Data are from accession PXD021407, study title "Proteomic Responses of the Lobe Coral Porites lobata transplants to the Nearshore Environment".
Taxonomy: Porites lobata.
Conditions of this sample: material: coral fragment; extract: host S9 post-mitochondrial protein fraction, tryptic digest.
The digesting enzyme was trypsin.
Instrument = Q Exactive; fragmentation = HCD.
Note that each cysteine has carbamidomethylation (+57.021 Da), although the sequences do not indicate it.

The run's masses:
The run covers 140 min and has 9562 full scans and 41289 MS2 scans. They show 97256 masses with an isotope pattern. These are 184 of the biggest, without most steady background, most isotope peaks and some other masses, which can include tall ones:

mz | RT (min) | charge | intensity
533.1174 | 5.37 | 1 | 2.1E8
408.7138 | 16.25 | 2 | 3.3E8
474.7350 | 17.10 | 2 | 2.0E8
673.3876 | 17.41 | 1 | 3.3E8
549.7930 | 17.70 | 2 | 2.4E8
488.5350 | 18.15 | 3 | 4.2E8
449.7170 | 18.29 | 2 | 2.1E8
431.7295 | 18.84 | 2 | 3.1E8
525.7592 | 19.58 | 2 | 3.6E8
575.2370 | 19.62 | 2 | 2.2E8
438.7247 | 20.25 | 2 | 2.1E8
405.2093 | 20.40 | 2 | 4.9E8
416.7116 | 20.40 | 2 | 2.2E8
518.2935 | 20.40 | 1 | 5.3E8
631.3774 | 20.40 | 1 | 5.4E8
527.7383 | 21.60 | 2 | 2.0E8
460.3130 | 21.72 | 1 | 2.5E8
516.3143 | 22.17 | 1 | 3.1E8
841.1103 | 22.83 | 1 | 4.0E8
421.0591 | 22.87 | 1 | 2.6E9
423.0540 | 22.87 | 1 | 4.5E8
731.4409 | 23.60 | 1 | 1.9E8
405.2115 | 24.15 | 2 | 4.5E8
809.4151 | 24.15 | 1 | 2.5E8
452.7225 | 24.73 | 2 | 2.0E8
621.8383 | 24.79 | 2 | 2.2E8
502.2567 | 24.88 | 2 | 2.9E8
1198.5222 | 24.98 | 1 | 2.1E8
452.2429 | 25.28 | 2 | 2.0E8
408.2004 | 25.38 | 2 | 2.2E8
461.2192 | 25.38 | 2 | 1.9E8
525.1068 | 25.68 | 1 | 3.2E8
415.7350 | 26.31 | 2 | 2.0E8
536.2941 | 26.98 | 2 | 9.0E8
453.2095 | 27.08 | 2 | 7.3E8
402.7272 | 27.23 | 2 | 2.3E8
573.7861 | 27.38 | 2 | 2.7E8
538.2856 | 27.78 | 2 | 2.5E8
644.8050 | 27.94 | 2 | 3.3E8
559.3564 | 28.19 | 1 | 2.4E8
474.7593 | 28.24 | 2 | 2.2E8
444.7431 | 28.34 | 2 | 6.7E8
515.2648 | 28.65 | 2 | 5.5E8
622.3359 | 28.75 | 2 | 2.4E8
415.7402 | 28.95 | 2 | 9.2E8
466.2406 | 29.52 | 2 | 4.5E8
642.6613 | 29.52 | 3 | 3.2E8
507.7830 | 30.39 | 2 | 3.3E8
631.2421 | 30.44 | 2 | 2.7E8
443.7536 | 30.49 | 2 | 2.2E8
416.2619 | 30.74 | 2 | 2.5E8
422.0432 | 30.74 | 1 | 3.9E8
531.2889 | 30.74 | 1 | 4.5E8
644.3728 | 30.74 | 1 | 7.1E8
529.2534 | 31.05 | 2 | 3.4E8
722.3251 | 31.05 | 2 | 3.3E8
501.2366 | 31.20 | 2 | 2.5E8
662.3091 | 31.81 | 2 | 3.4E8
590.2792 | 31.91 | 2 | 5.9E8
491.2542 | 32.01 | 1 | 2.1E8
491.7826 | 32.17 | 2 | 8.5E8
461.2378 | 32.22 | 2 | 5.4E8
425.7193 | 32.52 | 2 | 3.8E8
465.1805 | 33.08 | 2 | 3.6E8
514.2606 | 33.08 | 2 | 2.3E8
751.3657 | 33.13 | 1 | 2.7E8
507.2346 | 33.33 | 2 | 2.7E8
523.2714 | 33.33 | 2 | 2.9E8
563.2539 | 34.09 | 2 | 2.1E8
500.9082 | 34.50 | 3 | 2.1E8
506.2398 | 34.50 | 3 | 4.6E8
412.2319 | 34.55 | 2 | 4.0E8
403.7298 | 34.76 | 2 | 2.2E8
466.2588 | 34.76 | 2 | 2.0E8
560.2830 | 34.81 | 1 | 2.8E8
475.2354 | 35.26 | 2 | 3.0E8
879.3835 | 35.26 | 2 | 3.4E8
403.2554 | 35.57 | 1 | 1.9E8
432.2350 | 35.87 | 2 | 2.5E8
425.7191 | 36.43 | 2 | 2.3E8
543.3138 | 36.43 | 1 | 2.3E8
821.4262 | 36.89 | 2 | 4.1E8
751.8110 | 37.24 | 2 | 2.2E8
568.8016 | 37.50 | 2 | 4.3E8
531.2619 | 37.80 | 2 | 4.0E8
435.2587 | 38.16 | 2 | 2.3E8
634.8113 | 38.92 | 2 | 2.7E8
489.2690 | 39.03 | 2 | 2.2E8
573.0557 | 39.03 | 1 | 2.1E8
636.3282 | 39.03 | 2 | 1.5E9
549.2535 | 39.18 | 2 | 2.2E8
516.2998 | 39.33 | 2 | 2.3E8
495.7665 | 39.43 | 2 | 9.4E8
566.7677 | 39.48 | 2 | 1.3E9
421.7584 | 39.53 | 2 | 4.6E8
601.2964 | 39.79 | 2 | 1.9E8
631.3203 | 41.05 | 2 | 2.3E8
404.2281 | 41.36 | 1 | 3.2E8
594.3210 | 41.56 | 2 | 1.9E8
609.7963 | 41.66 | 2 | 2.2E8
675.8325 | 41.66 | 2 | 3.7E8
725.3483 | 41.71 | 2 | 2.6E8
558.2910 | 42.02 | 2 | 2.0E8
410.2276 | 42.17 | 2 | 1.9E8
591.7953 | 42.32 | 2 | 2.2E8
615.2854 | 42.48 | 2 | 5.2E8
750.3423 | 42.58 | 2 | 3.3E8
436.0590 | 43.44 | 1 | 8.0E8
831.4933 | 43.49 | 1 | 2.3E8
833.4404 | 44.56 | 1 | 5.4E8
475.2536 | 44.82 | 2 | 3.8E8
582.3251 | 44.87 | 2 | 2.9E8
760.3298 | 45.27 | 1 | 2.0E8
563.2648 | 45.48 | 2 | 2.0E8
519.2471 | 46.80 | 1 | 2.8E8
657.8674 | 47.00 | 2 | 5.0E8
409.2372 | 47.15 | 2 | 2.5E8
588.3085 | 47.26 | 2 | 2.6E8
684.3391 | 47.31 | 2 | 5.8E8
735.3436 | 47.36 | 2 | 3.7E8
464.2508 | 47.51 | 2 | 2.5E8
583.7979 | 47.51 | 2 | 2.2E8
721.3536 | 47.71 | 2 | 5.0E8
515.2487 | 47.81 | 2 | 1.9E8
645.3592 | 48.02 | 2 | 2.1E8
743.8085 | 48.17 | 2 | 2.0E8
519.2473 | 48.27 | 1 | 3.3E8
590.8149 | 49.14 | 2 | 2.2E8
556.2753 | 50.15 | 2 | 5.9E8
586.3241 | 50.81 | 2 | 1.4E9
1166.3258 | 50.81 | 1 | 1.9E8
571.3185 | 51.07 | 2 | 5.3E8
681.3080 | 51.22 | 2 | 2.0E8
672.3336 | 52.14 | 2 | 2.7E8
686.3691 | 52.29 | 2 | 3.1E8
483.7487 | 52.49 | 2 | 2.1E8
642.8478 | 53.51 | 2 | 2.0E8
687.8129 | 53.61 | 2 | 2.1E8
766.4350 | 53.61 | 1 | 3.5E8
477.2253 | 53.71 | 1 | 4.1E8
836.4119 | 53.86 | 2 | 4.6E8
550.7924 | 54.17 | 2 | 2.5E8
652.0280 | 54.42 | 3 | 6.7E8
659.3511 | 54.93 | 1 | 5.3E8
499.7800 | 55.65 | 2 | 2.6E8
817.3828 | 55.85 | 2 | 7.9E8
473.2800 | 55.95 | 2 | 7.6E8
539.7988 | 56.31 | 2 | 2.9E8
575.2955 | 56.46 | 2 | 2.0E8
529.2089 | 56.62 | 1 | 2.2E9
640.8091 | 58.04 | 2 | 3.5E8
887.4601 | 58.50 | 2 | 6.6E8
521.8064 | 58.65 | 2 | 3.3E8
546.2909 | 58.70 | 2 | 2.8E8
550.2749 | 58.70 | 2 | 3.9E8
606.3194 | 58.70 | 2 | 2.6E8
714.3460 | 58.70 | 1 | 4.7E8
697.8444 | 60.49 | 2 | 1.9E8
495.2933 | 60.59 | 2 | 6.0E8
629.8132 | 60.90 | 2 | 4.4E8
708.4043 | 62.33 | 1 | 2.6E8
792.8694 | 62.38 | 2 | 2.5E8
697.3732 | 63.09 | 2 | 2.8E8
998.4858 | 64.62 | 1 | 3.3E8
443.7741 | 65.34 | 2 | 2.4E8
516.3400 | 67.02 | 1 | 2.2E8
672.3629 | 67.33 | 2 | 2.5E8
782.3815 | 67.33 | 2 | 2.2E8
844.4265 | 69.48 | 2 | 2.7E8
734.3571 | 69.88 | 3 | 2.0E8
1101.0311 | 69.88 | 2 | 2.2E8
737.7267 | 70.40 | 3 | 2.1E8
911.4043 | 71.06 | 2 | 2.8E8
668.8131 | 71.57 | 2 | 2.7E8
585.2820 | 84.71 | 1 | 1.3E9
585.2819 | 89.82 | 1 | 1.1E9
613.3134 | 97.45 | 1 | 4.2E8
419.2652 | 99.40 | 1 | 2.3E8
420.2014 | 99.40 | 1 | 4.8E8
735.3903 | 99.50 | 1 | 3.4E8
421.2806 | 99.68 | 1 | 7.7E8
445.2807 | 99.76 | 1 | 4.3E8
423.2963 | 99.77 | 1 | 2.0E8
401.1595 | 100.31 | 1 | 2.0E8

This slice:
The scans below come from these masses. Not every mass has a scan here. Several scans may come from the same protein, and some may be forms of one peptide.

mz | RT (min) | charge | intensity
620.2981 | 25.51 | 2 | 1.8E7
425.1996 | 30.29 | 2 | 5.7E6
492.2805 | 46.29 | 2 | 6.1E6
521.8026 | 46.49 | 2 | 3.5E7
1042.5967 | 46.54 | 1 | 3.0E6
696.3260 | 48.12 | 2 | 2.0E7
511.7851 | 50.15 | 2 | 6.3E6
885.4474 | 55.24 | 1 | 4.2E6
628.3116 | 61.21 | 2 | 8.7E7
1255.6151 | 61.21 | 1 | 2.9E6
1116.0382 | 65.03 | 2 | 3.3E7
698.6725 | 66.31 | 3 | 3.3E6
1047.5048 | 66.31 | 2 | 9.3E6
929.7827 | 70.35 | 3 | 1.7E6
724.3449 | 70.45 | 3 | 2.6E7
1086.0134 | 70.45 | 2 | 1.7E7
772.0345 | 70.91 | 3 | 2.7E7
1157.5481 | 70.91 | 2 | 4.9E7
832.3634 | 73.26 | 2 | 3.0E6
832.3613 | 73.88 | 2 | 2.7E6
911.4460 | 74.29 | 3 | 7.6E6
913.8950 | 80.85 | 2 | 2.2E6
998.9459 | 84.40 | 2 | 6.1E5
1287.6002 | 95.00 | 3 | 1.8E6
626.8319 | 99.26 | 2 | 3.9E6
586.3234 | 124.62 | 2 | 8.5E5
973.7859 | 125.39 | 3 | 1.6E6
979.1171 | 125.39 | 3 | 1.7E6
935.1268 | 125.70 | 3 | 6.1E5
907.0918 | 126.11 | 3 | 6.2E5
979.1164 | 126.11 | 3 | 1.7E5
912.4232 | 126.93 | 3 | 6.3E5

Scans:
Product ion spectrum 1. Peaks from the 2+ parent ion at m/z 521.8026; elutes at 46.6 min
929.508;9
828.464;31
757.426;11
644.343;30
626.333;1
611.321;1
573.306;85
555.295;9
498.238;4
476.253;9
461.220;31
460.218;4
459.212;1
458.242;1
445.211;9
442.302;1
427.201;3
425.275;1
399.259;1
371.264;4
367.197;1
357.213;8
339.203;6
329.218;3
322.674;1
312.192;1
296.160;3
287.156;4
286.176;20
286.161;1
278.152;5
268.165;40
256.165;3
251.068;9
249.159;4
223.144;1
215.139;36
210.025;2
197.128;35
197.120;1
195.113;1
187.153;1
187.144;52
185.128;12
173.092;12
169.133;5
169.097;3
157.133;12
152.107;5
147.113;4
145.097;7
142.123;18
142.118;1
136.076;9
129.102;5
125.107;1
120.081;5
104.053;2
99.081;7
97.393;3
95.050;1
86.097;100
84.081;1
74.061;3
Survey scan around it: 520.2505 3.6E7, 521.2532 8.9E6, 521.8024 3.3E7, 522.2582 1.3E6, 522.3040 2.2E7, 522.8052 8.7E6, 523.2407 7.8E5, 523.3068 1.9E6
Peak annotations: y1 147.11, y2 278.15, y4 476.25, y5 573.31, y5^2 287.16, y6 644.34, y6^2 322.67, y7 757.43, y8 828.46, y9 929.51, b2 215.14, b3 286.18, b4 399.26, y1-18 129.10, y4-18 458.24, y5-18 555.30, y6-18 626.33, b2-18 197.13, b3-18 268.17, a2 187.14, a4 371.26, internal-TA-28 145.10, internal-AL-28 157.13, internal-AP 169.10, internal-TA 173.09, internal-AL 185.13, internal-PP 195.11, internal-ALA 256.17, internal-PPT 296.16, internal-TALA 357.21, internal-APPT 367.20, internal-PPTM 427.20, Imm-T 74.06, Imm-K-17 84.08, Imm-L/I 86.10, Imm-M 104.05
Assignment: ITALAPPTMK 99%
From: Actin (PLOB_00035837, A0ABN8MVY4)

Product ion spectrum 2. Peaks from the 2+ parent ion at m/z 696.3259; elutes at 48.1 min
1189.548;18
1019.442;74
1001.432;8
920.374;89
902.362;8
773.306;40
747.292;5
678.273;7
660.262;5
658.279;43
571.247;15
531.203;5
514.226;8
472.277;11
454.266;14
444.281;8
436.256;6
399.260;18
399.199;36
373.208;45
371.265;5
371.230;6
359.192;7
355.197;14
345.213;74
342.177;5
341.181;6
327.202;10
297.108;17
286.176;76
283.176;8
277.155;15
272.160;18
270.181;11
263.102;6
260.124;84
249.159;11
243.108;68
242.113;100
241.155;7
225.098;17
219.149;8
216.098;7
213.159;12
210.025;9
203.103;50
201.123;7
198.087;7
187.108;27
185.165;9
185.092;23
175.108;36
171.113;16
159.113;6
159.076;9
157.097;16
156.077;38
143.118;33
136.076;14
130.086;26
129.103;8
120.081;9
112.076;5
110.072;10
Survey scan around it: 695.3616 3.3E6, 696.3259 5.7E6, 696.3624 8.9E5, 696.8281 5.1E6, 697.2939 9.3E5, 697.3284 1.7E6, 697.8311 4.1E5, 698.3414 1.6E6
Peak annotations: y1 156.08, y2 243.11, y3 342.18, y4 399.20, y5 514.23, y6 571.25, y7 658.28, y8 773.31, y9 920.37, y10 1019.44, y12 1189.55, b2 203.10, b3 260.12, b4 373.21, b5 472.28, y2-18 225.10, y9-18 902.36, y10-18 1001.43, b2-18 185.09, b3-18 242.11, b4-18 355.20, b5-18 454.27, a2 175.11, a4 345.21, a5 444.28, internal-GV-28 129.10, internal-GI-28 143.12, internal-GV 157.10, internal-TG 159.08, internal-VS-28 159.11, internal-GI 171.11, internal-IV-28 185.17, internal-VS 187.11, internal-IV 213.16, internal-FD 263.10, internal-GIV 270.18, internal-TGI 272.16, internal-TGIV 371.23, Imm-H 110.07, Imm-F 120.08
Assignment: TTGIVFDSGDGVSH 99%
From: Actin (PLOB_00035837, A0ABN8MVY4)

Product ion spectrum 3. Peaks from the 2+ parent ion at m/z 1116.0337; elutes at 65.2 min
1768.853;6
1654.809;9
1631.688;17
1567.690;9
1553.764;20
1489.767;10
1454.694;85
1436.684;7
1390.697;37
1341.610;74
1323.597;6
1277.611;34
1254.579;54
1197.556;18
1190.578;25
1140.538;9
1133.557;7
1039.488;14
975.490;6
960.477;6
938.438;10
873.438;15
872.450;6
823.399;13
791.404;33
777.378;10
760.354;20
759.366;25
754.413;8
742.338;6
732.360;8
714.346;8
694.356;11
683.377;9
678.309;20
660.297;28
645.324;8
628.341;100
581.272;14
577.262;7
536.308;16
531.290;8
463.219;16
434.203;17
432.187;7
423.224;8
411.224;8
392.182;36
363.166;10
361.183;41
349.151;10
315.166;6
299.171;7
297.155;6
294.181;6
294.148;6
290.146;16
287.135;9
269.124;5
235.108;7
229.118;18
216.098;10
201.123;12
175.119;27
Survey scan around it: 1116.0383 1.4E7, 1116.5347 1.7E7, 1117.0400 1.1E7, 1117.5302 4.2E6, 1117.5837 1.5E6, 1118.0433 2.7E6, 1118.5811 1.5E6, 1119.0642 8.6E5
Peak annotations: none
Assignment: none found

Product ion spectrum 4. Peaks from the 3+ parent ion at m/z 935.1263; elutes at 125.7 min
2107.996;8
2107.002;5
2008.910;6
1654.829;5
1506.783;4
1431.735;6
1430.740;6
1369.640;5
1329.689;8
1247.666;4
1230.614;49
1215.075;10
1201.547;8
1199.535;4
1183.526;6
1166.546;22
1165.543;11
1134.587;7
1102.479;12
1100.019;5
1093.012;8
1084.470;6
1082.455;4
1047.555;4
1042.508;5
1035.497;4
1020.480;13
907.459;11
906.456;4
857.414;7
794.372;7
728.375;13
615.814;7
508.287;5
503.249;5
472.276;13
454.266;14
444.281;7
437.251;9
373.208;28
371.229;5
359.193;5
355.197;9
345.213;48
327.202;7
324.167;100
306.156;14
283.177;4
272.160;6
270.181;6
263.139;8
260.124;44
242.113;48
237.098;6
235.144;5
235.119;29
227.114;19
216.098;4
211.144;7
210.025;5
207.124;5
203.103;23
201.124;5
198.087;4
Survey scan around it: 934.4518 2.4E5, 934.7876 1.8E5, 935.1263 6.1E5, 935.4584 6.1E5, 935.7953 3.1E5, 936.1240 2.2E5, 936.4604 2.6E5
Compared with scan 2, the neutral mass is about 1411.72 Da heavier. Shared peaks include scan 2's b2, b3, b4 and b5. Shifted by that mass: that scan's y2 to 1654.83 (y15 here).
Peak annotations: y2 227.11, y3 324.17, y4 437.25, y5 508.29, y7 728.38, y8 857.41, y9 1020.48, y11 1230.61, y11^2 615.81, y12 1329.69, y13 1430.74, y15 1654.83, y20^2 1035.50, y21^2 1093.01, y22^2 1166.55, b2 203.10, b3 260.12, b4 373.21, b5 472.28, y3-18 306.16, b3-18 242.11, b4-18 355.20, b5-18 454.27, a4 345.21, a5 444.28, internal-TV 201.12, internal-PH-28 207.12, internal-PI 211.14, internal-PH 235.12, internal-GIV 270.18, internal-TGI 272.16, internal-TGIV 371.23, internal-PIYE 503.25, y13 13C 1431.74
Assignment: TTGIVFDSGDGVSHTVPIYEGYALPHA 99%
From: Actin (PLOB_00035837, A0ABN8MVY4)

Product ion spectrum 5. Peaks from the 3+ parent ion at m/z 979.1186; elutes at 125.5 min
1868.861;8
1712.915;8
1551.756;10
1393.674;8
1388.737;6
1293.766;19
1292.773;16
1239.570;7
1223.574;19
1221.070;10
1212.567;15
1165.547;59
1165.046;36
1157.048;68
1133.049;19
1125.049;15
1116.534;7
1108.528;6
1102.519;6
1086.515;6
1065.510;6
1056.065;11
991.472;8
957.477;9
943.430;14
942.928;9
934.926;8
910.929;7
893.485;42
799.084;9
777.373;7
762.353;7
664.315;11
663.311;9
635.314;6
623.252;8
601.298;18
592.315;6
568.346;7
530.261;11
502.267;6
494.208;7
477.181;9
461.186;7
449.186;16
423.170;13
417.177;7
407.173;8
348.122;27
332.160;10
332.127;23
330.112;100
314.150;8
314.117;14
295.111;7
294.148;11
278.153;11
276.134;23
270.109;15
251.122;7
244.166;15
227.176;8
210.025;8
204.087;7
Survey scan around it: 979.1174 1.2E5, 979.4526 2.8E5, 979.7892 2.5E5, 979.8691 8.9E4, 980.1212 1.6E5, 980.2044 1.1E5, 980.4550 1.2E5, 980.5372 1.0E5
Peak annotations: y2 278.15, y5 592.32, y8 957.48, y9 1086.52, y10 1223.57, y12 1393.67, y14 1551.76, y17 1868.86, y17^2 934.93, y18^2 991.47, y20^2 1108.53, y21^2 1157.05, y22^2 1221.07, b3 348.12, b5 623.25, y22-17^2 1212.57, b3-18 330.11, b4-18 477.18, internal-PSF-18 314.15, internal-PSF 332.16, internal-M[+15.9949]FQ 423.17, internal-AM[+15.9949]FQ 494.21, internal-PSFLG 502.27
Assignment: EAM[+15.9949]FQPSFLGMESAGIHETTYNSIMK 98%
From: Actin (PLOB_00035837, A0ABN8MVY4)

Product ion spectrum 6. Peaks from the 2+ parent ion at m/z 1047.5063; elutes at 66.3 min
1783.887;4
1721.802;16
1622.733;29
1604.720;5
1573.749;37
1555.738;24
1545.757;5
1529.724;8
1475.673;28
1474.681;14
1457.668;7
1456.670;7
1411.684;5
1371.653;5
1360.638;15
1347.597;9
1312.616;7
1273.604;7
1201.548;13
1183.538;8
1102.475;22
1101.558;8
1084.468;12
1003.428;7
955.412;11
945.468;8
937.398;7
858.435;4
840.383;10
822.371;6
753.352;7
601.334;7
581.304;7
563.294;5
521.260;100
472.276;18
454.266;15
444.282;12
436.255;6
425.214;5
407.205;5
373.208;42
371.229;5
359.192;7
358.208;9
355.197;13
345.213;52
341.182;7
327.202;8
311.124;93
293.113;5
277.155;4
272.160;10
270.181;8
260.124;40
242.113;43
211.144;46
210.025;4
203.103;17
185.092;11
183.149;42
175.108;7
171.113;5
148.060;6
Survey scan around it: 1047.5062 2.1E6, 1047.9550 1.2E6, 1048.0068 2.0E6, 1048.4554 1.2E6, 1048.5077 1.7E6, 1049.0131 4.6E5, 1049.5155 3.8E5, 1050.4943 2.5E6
Compared with scan 2, this peptide measures about 702.36 Da heavier. The peaks in common include scan 2's b2, b3, b4 and b5. Moved by the same mass: scan 2's y1 to 858.44 (y7 here), y2 to 945.47 (y8 here), y4 to 1101.56 (y10 here), y6 to 1273.60 (y12 here), y7 to 1360.64 (y13 here).
Peak annotations: y1 148.06, y2 311.12, y4 521.26, y7 858.44, y8 945.47, y10 1101.56, y12 1273.60, y13 1360.64, y14 1475.67, y15 1622.73, y16 1721.80, b2 203.10, b3 260.12, b4 373.21, b5 472.28, b15 1474.68, b16 1573.75, b18 1783.89, y2-18 293.11, y15-18 1604.72, b2-18 185.09, b3-18 242.11, b4-18 355.20, b5-18 454.27, b6-18 601.33, b15-18 1456.67, b16-18 1555.74, a2 175.11, a4 345.21, a5 444.28, a16 1545.76, internal-GI 171.11, internal-PI-28 183.15, internal-PI 211.14, internal-GIV 270.18, internal-TGI 272.16, internal-IY 277.16, internal-TGIV 371.23, internal-VSHT 425.21, b15-18 13C 1457.67
Assignment: TTGIVFDSGDGVSHTVPIYE 99%
From: Actin (PLOB_00035837, A0ABN8MVY4)

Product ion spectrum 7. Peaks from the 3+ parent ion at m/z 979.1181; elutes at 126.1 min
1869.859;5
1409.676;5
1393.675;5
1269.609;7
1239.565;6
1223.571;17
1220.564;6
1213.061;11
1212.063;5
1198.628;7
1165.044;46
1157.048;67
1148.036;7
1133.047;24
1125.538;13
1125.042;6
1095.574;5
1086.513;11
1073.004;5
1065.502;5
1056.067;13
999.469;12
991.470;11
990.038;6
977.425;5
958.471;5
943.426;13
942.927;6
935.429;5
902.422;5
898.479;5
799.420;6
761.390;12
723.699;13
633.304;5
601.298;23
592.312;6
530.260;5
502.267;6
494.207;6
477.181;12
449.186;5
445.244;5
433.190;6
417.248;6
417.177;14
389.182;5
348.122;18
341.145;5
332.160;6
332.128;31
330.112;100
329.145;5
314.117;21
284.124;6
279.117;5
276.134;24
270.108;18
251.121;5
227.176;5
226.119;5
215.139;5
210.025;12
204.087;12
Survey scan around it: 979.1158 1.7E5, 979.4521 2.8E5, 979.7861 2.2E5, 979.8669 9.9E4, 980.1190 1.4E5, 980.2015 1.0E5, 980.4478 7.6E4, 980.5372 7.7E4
Same precursor as scan 5. A modification may sit on another residue here, which would move the fragments between the two sites. Recurring here: scan 5's y5, y9, y10 and y12.
Peak annotations: y5 592.31, y9 1086.51, y10 1223.57, y12 1393.68, y17^2 942.93, y18^2 999.47, y19^2 1073.00, y21^2 1165.04, b3 332.13, y21-64^2 1133.05, y22-17^2 1220.56, b3-18 314.12, internal-PSF 332.16, internal-PSFL 445.24, internal-PSFLG 502.27, y17^2 13C 943.43
Assignment: EAMFQPSFLGM[+15.9949]ESAGIHETTYNSIMK 75%; alternatively EAM[+15.9949]FQPSFLGMESAGIHETTYNSIMK 15%
From: Actin (PLOB_00035837, A0ABN8MVY4)

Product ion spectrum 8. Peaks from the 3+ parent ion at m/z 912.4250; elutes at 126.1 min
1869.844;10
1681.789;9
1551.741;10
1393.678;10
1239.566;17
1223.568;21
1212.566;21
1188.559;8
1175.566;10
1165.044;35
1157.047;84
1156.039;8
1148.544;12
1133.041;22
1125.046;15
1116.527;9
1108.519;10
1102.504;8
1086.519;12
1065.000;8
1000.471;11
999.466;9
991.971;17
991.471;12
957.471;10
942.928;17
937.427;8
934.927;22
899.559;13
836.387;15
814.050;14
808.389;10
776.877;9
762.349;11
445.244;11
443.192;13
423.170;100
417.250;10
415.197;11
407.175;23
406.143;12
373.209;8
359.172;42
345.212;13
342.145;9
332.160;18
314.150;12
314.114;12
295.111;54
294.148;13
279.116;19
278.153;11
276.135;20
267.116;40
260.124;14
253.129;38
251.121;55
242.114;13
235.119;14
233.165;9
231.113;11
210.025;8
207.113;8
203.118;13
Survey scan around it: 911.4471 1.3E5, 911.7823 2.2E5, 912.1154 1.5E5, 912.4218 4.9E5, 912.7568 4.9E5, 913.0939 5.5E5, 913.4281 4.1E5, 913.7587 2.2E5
Against scan 5, this peptide measures about 200.08 Da lighter. Shared peaks include scan 5's y9, y10, y12, y14, y17^2, y18^2, y20^2 and y21^2. Moved by the same mass: that scan's b5 to 423.17 (b3 here).
Peak annotations: y2 278.15, y8 957.47, y9 1086.52, y10 1223.57, y12 1393.68, y14 1551.74, y17^2 934.93, y18^2 991.47, y19^2 1065.00, y20^2 1108.52, y21^2 1157.05, b2 295.11, b3 423.17, y21-17^2 1148.54, y22-17^2 1212.57, b2-64 231.11, b3-64 359.17, b3-17 406.14, a2 267.12, internal-PSF-18 314.15, internal-PSF 332.16, internal-PSFL 445.24, y18^2 13C 991.97
Assignment: M[+15.9949]FQPSFLGMESAGIHETTYNSIMK 90%; alternatively MFQP[+15.9949]SFLGMESAGIHETTYNSIMK 10%
From: Actin (PLOB_00035837, A0ABN8MVY4)

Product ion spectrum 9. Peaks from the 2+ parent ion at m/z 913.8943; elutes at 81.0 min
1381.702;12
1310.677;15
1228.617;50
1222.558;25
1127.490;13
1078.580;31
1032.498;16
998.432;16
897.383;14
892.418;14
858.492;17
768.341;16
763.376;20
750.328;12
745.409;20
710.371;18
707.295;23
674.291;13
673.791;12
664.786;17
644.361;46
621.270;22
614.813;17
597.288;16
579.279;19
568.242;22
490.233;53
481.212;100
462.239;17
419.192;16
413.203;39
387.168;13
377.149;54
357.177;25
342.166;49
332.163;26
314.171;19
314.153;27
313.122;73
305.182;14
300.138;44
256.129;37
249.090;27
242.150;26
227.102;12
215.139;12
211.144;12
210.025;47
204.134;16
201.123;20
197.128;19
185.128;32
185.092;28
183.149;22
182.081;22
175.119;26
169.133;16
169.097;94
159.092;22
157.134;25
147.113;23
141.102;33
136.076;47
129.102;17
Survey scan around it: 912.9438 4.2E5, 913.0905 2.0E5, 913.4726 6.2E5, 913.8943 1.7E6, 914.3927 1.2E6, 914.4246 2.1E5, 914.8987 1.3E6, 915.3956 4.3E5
Peak annotations: y1 182.08, y2 313.12, y4 481.21, y5 568.24, b2 249.09, b3 377.15, b4 490.23, b5 621.27, b6 768.34, b7 897.38, b8 998.43, b2-64 185.09, b6-18 750.33, b9-18 1127.49, a4 462.24, internal-SPA 256.13, internal-PAM 300.14, internal-SPAM 387.17, Imm-Y 136.08
Assignment: M[+15.9949]TQIMFETFNSPAMY 99%
From: Actin (PLOB_00035837, A0ABN8MVY4)

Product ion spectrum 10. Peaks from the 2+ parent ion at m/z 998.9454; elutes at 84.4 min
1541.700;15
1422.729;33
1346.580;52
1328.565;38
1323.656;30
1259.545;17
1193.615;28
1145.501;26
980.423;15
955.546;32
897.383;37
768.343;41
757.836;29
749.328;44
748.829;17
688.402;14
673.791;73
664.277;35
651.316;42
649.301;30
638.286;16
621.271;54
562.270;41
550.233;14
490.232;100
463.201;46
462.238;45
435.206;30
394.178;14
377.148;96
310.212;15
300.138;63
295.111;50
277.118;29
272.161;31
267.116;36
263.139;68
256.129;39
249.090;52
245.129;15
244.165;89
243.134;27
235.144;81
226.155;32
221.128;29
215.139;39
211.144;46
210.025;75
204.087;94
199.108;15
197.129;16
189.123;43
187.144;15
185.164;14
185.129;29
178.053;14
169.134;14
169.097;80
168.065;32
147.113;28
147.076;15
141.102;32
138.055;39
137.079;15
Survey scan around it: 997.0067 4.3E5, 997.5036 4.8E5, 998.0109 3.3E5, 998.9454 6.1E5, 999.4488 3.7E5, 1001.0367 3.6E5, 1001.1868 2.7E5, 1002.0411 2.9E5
Against scan 9, the neutral mass is about 170.10 Da heavier. The peaks in common include scan 9's b2, b3, b4, b5, b6 and b7. Shifted by that mass: scan 9's y4 to 651.32 (y6 here).
Peak annotations: y2 189.12, y6 651.32, b2 249.09, b3 377.15, b4 490.23, b5 621.27, b6 768.34, b7 897.38, b9 1145.50, b10 1259.55, b11 1346.58, b8-18 980.42, b11-18 1328.57, a4 462.24, internal-SPA 256.13, internal-PAM 300.14, internal-MYV 394.18, internal-PAMY 463.20, internal-PAMYV 562.27
Assignment: M[+15.9949]TQIMFETFNSPAMYVA 99%
From: Actin (PLOB_00035837, A0ABN8MVY4)

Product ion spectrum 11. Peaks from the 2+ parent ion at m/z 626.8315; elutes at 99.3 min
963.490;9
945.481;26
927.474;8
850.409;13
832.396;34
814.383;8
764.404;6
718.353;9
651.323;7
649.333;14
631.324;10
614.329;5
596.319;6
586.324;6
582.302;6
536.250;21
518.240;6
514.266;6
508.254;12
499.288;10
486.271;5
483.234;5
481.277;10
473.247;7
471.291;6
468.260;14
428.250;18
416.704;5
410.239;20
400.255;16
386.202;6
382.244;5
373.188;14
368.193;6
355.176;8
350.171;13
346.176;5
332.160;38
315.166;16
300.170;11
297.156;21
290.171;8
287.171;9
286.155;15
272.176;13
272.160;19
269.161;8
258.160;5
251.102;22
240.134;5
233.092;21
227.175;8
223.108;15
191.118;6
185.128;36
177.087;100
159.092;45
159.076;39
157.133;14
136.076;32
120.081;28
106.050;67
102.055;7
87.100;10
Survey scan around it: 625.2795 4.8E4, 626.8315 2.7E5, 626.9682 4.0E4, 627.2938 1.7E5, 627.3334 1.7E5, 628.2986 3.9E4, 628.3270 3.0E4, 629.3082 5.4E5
Peak annotations: y1 106.05, y2 177.09, y3 290.17, b2 251.10, b3 350.17, b4 536.25, b5 649.33, b8 850.41, b9 963.49, y2-18 159.08, y3-18 272.16, y7-18 586.32, b2-18 233.09, b3-18 332.16, b4-18 518.24, b5-18 631.32, b8-18 832.40, b9-18 945.48, a2 223.11, a4 508.25, internal-LA-28 157.13, internal-LA 185.13, internal-IL 227.18, internal-VW-28 258.16, internal-WI-28 272.18, internal-VW 286.16, internal-WI 300.17, internal-IGGS 315.17, internal-SVW-18 355.18, internal-SVW 373.19, internal-SVWI 486.27, Imm-Y 136.08, Imm-W 159.09
Assignment: YSVWIGGSILAS 99%
From: Actin (PLOB_00035837, A0ABN8MVY4)

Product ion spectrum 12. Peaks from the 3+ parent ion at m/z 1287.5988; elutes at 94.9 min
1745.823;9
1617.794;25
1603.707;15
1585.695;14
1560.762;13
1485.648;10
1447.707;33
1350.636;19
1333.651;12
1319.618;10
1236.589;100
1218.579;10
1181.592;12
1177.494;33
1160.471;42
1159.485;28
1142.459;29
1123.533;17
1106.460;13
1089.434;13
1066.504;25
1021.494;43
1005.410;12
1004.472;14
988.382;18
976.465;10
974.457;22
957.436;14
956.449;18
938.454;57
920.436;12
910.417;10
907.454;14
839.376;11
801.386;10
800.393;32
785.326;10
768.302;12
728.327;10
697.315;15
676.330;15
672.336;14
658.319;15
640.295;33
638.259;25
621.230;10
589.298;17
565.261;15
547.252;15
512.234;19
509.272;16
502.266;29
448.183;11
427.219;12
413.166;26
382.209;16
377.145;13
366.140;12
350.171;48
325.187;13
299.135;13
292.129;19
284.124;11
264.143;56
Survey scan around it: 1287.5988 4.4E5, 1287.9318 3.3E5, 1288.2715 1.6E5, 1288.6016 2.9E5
Peak annotations: y10 1236.59, y11^2 676.33, b21^2 1123.53, y10-18 1218.58, b9-17 956.45
Assignment: APESLYQPSFLGMESAGIHETTYN[+0.9840]SIMKCDVDIR 30%; alternatively APESLYQ[+0.9840]PSFLGMESAGIHETTYNSIMKCDVDIR 20%
From: Actin (PLOB_00035837, A0ABN8MVY4), if the peptide is right

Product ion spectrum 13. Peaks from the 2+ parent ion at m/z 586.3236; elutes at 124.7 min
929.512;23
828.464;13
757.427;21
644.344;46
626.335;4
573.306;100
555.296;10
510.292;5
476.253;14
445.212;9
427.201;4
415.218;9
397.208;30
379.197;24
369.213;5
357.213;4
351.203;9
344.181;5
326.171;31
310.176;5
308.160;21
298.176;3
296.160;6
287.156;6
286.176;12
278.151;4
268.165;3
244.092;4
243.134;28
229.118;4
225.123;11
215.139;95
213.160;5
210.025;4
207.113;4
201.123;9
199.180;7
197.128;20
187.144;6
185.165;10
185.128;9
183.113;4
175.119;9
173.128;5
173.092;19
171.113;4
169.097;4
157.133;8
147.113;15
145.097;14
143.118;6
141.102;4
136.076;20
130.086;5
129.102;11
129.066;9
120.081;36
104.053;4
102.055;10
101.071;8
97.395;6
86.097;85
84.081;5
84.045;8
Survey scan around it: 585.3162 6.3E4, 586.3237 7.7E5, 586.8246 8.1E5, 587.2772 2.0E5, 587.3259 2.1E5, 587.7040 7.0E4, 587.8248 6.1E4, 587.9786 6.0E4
Compared with scan 1, the neutral mass is about 129.04 Da heavier. Recurring here: that scan's y2, y4, y5, y5^2, y6, y7, y8 and y9. Moved by the same mass: that scan's b2 to 344.18 (b3 here), b3 to 415.22 (b4 here).
Peak annotations: y1 147.11, y2 278.15, y3 379.20, y4 476.25, y5 573.31, y5^2 287.16, y6 644.34, y7 757.43, y8 828.46, y9 929.51, b2 243.13, b3 344.18, b4 415.22, y1-18 129.10, y1-17 130.09, y5-18 555.30, y6-18 626.34, b2-18 225.12, b3-18 326.17, b4-18 397.21, b5-18 510.29, a1 102.06, a2 215.14, internal-AP-28 141.10, internal-TA-28 145.10, internal-AL-28 157.13, internal-AP 169.10, internal-TA 173.09, internal-AL 185.13, internal-ITA-18 268.17, internal-ITA 286.18, internal-PPT 296.16, internal-TALA 357.21, internal-PPTM 427.20, Imm-E-18 84.05, Imm-K-17 84.08, Imm-L/I 86.10, Imm-M 104.05
Assignment: EITALAPPTMK 99%
From: Actin (PLOB_00035837, A0ABN8MVY4)

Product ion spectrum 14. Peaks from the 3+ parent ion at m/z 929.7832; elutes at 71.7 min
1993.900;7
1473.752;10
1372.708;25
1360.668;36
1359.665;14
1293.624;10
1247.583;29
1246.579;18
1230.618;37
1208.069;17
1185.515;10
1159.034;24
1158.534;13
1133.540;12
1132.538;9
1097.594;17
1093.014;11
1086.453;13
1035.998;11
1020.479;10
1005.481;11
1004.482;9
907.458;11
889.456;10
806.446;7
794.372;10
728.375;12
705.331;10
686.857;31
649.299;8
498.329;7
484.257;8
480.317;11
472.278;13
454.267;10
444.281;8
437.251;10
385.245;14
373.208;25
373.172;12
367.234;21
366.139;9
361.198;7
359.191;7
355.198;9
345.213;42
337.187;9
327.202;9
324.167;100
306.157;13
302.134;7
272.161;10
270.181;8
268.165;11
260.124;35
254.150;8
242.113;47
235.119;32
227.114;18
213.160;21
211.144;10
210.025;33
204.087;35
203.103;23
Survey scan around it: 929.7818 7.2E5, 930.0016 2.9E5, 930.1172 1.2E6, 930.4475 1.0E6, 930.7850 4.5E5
Peak annotations: y2 227.11, y3 324.17, y4 437.25, y7 728.38, y9 1020.48, y11 1230.62, y21^2 1093.01, y22^2 1158.53, y23^2 1208.07, b2 203.10, b3 260.12, b4 373.21, b5 472.28, y3-18 306.16, b3-18 242.11, b4-18 355.20, b5-18 454.27, a4 345.21, a5 444.28, internal-TGI-18 254.15, internal-GIV 270.18, internal-TGI 272.16, y22^2 13C 1159.03
Assignment: TTGIVMDSGDGVSHTVPIYEGYALPHA 90%
From: Actin (PLOB_00035837, A0ABN8MVY4)

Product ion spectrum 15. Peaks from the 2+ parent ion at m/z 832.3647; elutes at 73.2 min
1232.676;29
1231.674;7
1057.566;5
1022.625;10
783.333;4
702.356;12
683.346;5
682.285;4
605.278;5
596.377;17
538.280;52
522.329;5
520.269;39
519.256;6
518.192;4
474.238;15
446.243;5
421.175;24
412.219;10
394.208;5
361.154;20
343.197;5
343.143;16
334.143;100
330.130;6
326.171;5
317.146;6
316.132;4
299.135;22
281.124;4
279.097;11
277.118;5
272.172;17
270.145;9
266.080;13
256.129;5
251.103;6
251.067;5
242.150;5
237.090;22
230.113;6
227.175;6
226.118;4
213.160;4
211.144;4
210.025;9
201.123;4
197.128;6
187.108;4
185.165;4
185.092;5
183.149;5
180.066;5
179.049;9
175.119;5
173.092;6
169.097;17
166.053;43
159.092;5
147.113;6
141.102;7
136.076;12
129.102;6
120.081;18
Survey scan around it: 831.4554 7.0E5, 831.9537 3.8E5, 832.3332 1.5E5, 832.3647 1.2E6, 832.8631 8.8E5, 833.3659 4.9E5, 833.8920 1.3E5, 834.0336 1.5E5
Peak annotations: y1 166.05, y2 237.09, y3 334.14, y4 421.18, y6 682.29, y7 783.33, b3 361.15, b4 474.24, b5 605.28, y2-64 173.09, y3-64 270.15, y3-18 316.13, y5-17 518.19, b3-18 343.14, a4 446.24, internal-SPA 256.13, internal-NSP-18 281.12, internal-NSP 299.14, internal-TQI 343.20, Imm-F 120.08
Assignment: MTQIMFETFNSPAM[+15.9949] 99%
From: Actin (PLOB_00035837, A0ABN8MVY4)

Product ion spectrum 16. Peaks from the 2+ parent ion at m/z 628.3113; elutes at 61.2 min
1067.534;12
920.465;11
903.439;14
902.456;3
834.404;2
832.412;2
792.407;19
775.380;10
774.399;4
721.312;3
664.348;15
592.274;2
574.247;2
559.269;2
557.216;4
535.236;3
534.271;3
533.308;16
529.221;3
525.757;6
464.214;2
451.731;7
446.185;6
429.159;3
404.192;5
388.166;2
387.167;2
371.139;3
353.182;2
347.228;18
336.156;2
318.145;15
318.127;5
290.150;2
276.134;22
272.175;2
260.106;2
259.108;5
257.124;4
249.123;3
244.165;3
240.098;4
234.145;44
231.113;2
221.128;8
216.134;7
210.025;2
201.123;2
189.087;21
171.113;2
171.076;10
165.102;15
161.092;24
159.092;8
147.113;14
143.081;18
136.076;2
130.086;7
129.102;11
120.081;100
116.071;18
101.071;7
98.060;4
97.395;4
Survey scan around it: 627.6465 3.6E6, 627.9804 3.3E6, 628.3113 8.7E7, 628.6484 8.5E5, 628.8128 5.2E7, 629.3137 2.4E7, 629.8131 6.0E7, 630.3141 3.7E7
Peak annotations: y1 147.11, y2 234.15, y3 347.23, y4 533.31, y5 664.35, y6 792.41, y7 920.47, y8 1067.53, y8^2 534.27, b2 189.09, b3 336.16, b4 464.21, b5 592.27, y1-18 129.10, y1-17 130.09, y2-18 216.13, y6-18 774.40, y6-17 775.38, y7-18 902.46, y7-17 903.44, y7-18^2 451.73, y8-17^2 525.76, b2-18 171.08, b3-18 318.15, a2 161.09, internal-IS 201.12, internal-TF-28 221.13, internal-TF-18 231.11, internal-TF 249.12, internal-QQ 257.12, internal-QM 260.11, internal-FQ 276.13, internal-MW 318.13, internal-QQM 388.17, internal-FQQ 404.19, internal-QMW 446.19, internal-FQQM 535.24, internal-QMWI 559.27, internal-QQMW 574.25, Imm-Q 101.07, Imm-F 120.08, Imm-W 159.09
Assignment: STFQQMWISK 99%
From: Actin (PLOB_00035837, A0ABN8MVY4)

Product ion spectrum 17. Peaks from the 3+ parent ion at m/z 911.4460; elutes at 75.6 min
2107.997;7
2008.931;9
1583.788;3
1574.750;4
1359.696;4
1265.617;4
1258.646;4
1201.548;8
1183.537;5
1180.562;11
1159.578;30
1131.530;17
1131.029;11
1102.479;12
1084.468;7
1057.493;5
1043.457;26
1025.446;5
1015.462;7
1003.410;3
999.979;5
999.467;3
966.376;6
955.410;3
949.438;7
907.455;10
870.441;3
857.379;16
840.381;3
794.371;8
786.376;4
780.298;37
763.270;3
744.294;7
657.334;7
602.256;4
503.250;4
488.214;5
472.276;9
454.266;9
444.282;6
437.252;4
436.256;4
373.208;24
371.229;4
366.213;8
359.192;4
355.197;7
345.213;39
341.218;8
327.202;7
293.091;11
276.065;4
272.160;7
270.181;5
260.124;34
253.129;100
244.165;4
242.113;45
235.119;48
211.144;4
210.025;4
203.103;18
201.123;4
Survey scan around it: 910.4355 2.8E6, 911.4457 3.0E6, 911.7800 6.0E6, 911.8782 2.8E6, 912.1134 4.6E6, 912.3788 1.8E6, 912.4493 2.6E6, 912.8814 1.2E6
Relative to scan 4, this peptide measures about 71.04 Da lighter. Recurring here: that scan's b2, b3, b4 and b5. Moved by the same mass: scan 4's y3 to 253.13 (y2 here), y4 to 366.21 (y3 here), y5 to 437.25 (y4 here), y7 to 657.33 (y6 here), y8 to 786.38 (y7 here).
Peak annotations: y2 253.13, y3 366.21, y4 437.25, y6 657.33, y7 786.38, y8 949.44, y10 1159.58, y11 1258.65, y12 1359.70, y14 1583.79, y16^2 870.44, y19^2 999.98, y20^2 1057.49, y21^2 1131.03, y22^2 1180.56, y24^2 1265.62, b2 203.10, b3 260.12, b4 373.21, b5 472.28, y2-18 235.12, b3-18 242.11, b4-18 355.20, b5-18 454.27, b12-18 1131.53, a4 345.21, a5 444.28, internal-TV 201.12, internal-PI 211.14, internal-GIV 270.18, internal-TGI 272.16, internal-TGIV 371.23, internal-PIYE 503.25
Assignment: TTGIVFDSGDGVSHTVPIYEGYALPH 99%
From: Actin (PLOB_00035837, A0ABN8MVY4)

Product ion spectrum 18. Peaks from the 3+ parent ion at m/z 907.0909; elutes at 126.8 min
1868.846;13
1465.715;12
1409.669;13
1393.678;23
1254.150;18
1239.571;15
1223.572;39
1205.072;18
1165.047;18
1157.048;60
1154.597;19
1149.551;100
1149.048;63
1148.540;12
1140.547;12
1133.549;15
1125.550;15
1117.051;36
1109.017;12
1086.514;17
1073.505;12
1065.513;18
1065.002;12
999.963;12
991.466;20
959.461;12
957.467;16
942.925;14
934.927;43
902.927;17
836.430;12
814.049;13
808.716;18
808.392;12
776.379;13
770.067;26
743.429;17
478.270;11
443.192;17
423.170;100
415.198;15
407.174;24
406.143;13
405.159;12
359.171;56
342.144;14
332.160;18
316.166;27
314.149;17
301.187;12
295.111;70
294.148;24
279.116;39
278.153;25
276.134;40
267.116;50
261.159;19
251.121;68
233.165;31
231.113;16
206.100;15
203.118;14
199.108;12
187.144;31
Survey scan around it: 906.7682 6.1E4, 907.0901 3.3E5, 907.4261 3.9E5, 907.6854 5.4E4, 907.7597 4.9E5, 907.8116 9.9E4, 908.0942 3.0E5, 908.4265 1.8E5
Compared with scan 8, this peptide measures about 16.00 Da lighter. The peaks in common include scan 8's y8, y9, y10, y12, y17^2, y18^2, y19^2 and y21^2. Shifted by that mass: that scan's b2 to 279.12, b3 to 407.17.
Peak annotations: y2 278.15, y4 478.27, y8 957.47, y9 1086.51, y10 1223.57, y12 1393.68, y14^2 776.38, y17 1868.85, y17^2 934.93, y18^2 991.47, y19^2 1065.00, y21^2 1157.05, b2 279.12, b3 407.17, y21-17^2 1148.54, a2 251.12, internal-PSF-18 314.15, internal-PSF 332.16, y19^2 13C 1065.51
Assignment: MFQPSFLGMESAGIHETTYNSIMK 99%
From: Actin (PLOB_00035837, A0ABN8MVY4)

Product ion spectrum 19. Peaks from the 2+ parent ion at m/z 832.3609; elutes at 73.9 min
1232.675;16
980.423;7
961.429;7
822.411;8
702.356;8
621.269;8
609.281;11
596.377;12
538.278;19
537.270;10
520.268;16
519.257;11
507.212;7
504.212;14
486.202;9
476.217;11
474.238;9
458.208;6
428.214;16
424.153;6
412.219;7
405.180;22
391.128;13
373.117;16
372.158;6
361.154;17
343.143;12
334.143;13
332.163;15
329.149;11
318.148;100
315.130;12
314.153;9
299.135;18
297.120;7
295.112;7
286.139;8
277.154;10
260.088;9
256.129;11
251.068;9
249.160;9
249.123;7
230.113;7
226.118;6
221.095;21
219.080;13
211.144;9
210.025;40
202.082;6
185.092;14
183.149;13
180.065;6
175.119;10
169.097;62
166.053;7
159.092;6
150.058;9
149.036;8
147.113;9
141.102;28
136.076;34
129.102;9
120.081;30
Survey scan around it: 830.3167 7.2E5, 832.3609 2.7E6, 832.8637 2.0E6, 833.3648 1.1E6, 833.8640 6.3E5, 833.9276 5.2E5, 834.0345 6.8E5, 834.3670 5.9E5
Compared with scan 9, this peptide measures about 163.07 Da lighter. The peaks in common include scan 9's b5. Shifted by that mass: that scan's y2 to 150.06 (y1 here), y4 to 318.15 (y3 here), y5 to 405.18 (y4 here).
Peak annotations: y1 150.06, y2 221.10, y3 318.15, y4 405.18, b3 361.15, b4 474.24, b5 621.27, b3-18 343.14, b8-18 980.42, internal-SPA 256.13, internal-NSP 299.14, internal-M[+15.9949]FE 424.15, Imm-F 120.08
Assignment: MTQIM[+15.9949]FETFNSPAM 99%
From: Actin (PLOB_00035837, A0ABN8MVY4)

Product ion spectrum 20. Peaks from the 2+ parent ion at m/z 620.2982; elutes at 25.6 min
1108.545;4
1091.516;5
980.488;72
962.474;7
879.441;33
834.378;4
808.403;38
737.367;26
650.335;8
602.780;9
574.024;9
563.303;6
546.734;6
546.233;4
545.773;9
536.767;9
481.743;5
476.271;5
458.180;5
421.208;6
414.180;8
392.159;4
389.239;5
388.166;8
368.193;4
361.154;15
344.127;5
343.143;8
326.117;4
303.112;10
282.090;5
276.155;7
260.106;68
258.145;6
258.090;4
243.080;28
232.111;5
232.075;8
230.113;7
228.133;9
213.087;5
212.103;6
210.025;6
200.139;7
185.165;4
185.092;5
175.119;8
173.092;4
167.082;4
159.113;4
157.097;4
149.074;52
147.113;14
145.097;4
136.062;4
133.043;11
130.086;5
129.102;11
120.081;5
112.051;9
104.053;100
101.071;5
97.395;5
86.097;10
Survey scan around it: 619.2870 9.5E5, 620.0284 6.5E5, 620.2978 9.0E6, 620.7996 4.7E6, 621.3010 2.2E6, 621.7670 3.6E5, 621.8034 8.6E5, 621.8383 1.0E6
Peak annotations: y1 147.11, y2 276.16, y3 389.24, y4 476.27, y5 563.30, y6 650.34, y7 737.37, y8 808.40, y9 879.44, y10 980.49, y11 1108.55, b2 260.11, b3 361.15, y1-18 129.10, y1-17 130.09, y2-18 258.15, y10-18 962.47, y10-18^2 481.74, y11-17 1091.52, y11-18^2 545.77, b2-17 243.08, b3-18 343.14, b3-17 344.13, b4-18 414.18, a2 232.11, internal-TA-28 145.10, internal-TA 173.09, internal-QT-18 212.10, internal-QT 230.11, Imm-L/I 86.10, Imm-Q 101.07, Imm-M 104.05
Assignment: MQTAASSSSLEK 99%
From: Actin (PLOB_00035837, A0ABN8MVY4)

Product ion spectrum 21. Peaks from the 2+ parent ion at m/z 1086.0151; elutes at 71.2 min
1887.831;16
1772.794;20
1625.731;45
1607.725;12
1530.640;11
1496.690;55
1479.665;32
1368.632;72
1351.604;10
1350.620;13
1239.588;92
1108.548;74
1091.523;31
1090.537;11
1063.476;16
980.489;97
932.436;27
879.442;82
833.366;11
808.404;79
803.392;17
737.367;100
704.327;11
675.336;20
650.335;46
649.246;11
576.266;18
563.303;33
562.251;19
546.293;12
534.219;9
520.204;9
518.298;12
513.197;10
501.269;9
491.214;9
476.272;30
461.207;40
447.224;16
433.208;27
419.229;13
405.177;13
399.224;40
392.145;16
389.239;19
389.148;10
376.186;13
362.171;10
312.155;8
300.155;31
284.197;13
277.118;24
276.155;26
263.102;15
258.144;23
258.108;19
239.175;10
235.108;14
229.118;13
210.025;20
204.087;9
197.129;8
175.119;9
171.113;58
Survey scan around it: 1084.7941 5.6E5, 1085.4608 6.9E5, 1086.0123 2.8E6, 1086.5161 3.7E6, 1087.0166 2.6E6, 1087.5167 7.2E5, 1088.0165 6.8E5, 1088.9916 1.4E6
Relative to scan 20, this peptide measures about 931.43 Da heavier. The peaks in common include that scan's y4, y5, y6, y7, y8, y9, y10 and y11.
Peak annotations: y2 276.16, y3 389.24, y4 476.27, y5 563.30, y6 650.34, y7 737.37, y8 808.40, y9 879.44, y10 980.49, y11 1108.55, y12 1239.59, y13 1368.63, y14 1496.69, y15 1625.73, y16 1772.79, y17 1887.83, b2 171.11, b3 284.20, b4 399.22, b5 546.29, b6 675.34, b7 803.39, b8 932.44, b9 1063.48, y2-18 258.14, y11-18 1090.54, y11-17 1091.52, y13-18 1350.62, y13-17 1351.60, y14-17 1479.67, y15-18 1607.73, a5 518.30, internal-LD 229.12, internal-DF-28 235.11, internal-EQ 258.11, internal-DF 263.10, internal-FE 277.12, internal-ALD 300.16, internal-LDF 376.19, internal-QEM 389.15, internal-DFE 392.15, internal-FEQ 405.18, internal-ALDF 447.22, internal-DFEQ 520.20, internal-FEQE 534.22
Assignment: VALDFEQEMQTAASSSSLEK 99%
From: Actin (PLOB_00035837, A0ABN8MVY4)

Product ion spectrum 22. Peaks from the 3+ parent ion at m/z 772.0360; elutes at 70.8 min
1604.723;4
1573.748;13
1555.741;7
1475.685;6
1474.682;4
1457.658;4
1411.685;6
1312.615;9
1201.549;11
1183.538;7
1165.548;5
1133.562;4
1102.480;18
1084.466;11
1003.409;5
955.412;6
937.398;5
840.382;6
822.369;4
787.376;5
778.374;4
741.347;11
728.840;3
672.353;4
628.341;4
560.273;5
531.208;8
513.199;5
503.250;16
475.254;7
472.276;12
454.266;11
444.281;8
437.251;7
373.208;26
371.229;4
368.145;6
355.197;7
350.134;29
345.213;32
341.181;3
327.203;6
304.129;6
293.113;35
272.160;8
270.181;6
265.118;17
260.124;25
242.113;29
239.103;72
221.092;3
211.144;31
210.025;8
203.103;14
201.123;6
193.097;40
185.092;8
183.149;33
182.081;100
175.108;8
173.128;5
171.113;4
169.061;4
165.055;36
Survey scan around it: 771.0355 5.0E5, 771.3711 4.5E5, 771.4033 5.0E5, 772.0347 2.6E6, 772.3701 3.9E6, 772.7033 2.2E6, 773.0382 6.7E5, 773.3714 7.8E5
Compared with scan 6, this peptide measures about 220.09 Da heavier. The peaks in common include that scan's b2, b3, b4, b5, b15 and b16. Moved by the same mass: scan 6's y1 to 368.15 (y3 here), y2 to 531.21 (y4 here), y4 to 741.35 (y6 here), y8 to 1165.55 (y10 here).
Peak annotations: y1 182.08, y2 239.10, y3 368.15, y4 531.21, y6 741.35, y10 1165.55, b2 203.10, b3 260.12, b4 373.21, b5 472.28, b15 1474.68, b16 1573.75, b16^2 787.38, y2-18 221.09, y3-18 350.13, y4-18 513.20, y14-18 1475.69, b2-18 185.09, b3-18 242.11, b4-18 355.20, b5-18 454.27, b15-18^2 728.84, b16-18 1555.74, b16-18^2 778.37, a2 175.11, a4 345.21, a5 444.28, internal-GI 171.11, internal-TV-28 173.13, internal-PI-28 183.15, internal-TV 201.12, internal-PI 211.14, internal-YE-28 265.12, internal-GIV 270.18, internal-TGI 272.16, internal-YE 293.11, internal-TGIV 371.23, internal-IVFD 475.25, internal-PIYE 503.25, internal-PIYEG 560.27
Assignment: TTGIVFDSGDGVSHTVPIYEGY 99%
From: Actin (PLOB_00035837, A0ABN8MVY4)

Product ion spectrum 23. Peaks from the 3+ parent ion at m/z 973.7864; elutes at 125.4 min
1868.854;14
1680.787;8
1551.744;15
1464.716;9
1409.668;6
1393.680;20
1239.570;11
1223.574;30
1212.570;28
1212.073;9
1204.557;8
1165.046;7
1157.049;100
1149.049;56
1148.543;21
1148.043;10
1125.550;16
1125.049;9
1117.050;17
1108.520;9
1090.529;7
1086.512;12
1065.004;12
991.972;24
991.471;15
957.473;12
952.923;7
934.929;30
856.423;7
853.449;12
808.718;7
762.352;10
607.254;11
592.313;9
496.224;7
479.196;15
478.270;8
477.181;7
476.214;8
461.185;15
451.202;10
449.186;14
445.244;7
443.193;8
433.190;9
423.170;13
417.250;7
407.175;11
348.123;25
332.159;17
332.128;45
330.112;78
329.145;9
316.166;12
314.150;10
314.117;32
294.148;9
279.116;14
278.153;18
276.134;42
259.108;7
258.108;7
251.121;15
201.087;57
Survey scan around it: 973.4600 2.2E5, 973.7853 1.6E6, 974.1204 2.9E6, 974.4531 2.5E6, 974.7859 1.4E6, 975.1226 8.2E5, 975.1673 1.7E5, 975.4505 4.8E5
Against scan 5, this peptide measures about 16.00 Da lighter. The peaks in common include scan 5's y9, y10, y12, y14, y17, y17^2, y18^2 and y21^2. Moved by the same mass: that scan's b3 to 332.13, b5 to 607.25.
Peak annotations: y2 278.15, y4 478.27, y5 592.31, y7 856.42, y8 957.47, y9 1086.51, y10 1223.57, y12 1393.68, y13 1464.72, y14 1551.74, y15 1680.79, y17 1868.85, y17^2 934.93, y18^2 991.47, y19^2 1065.00, y21^2 1157.05, b2 201.09, b3 332.13, b4 479.20, b5 607.25, b10 1108.52, y21-18^2 1148.04, y21-17^2 1148.54, y22-18^2 1212.07, y22-17^2 1212.57, b3-18 314.12, b4-18 461.19, a4 451.20, internal-MF-28 251.12, internal-FQ 276.13, internal-MF 279.12, internal-PSF-18 314.15, internal-MES-18 330.11, internal-PSF 332.16, internal-MES 348.12, internal-MFQ 407.18, internal-PSFL 445.24, y18^2 13C 991.97, y21-17^2 13C 1149.05
Assignment: EAMFQPSFLGMESAGIHETTYNSIMK 99%
From: Actin (PLOB_00035837, A0ABN8MVY4)

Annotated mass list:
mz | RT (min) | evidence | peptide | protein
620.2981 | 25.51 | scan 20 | MQTAASSSSLEK | Actin (A0ABN8MVY4)
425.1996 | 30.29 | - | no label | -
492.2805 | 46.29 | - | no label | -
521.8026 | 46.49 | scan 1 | ITALAPPTMK | Actin (A0ABN8MVY4)
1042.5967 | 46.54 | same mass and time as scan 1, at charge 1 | ITALAPPTMK | Actin (A0ABN8MVY4)
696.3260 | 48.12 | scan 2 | TTGIVFDSGDGVSH | Actin (A0ABN8MVY4)
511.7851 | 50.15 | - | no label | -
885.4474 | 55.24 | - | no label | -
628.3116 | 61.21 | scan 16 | STFQQMWISK | Actin (A0ABN8MVY4)
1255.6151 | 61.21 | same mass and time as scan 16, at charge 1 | STFQQMWISK | Actin (A0ABN8MVY4)
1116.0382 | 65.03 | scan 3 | no label | -
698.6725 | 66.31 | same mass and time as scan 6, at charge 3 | TTGIVFDSGDGVSHTVPIYE | Actin (A0ABN8MVY4)
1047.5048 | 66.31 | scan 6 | TTGIVFDSGDGVSHTVPIYE | Actin (A0ABN8MVY4)
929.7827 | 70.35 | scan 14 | TTGIVMDSGDGVSHTVPIYEGYALPHA | Actin (A0ABN8MVY4)
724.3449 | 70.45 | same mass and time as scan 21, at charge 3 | VALDFEQEMQTAASSSSLEK | Actin (A0ABN8MVY4)
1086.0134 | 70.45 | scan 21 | VALDFEQEMQTAASSSSLEK | Actin (A0ABN8MVY4)
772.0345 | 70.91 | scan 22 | TTGIVFDSGDGVSHTVPIYEGY | Actin (A0ABN8MVY4)
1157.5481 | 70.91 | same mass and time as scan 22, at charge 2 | TTGIVFDSGDGVSHTVPIYEGY | Actin (A0ABN8MVY4)
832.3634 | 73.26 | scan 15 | MTQIMFETFNSPAM[+15.9949] | Actin (A0ABN8MVY4)
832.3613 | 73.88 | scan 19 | MTQIM[+15.9949]FETFNSPAM | Actin (A0ABN8MVY4)
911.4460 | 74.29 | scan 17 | TTGIVFDSGDGVSHTVPIYEGYALPH | Actin (A0ABN8MVY4)
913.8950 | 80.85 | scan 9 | M[+15.9949]TQIMFETFNSPAMY | Actin (A0ABN8MVY4)
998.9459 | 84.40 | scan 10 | M[+15.9949]TQIMFETFNSPAMYVA | Actin (A0ABN8MVY4)
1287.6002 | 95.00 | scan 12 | APESLYQPSFLGMESAGIHETTYN[+0.9840]SIMKCDVDIR (only a guess) | Actin (A0ABN8MVY4), if the peptide is right
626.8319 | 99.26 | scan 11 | YSVWIGGSILAS | Actin (A0ABN8MVY4)
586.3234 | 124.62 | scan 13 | EITALAPPTMK | Actin (A0ABN8MVY4)
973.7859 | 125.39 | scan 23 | EAMFQPSFLGMESAGIHETTYNSIMK | Actin (A0ABN8MVY4)
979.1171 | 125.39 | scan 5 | EAM[+15.9949]FQPSFLGMESAGIHETTYNSIMK | Actin (A0ABN8MVY4)
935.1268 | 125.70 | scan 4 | TTGIVFDSGDGVSHTVPIYEGYALPHA | Actin (A0ABN8MVY4)
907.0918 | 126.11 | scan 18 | MFQPSFLGMESAGIHETTYNSIMK | Actin (A0ABN8MVY4)
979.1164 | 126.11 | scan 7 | EAMFQPSFLGM[+15.9949]ESAGIHETTYNSIMK (site uncertain) | Actin (A0ABN8MVY4)
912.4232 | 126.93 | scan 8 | M[+15.9949]FQPSFLGMESAGIHETTYNSIMK (site uncertain) | Actin (A0ABN8MVY4)

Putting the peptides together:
- Scans 1, 2, 4, 5, 6, 7, 8, 9, 10, 11, 13, 14, 15, 16, 17, 18, 19, 20, 21, 22 and 23: 17 peptides of Actin (PLOB_00035837, A0ABN8MVY4). These scans cover residues 317-327, 338-349, 351-360, 861-877, 890-916, 961-980, 1001-1026 and 1325-1351 of its 1701 residues. Scan 12 may belong here too.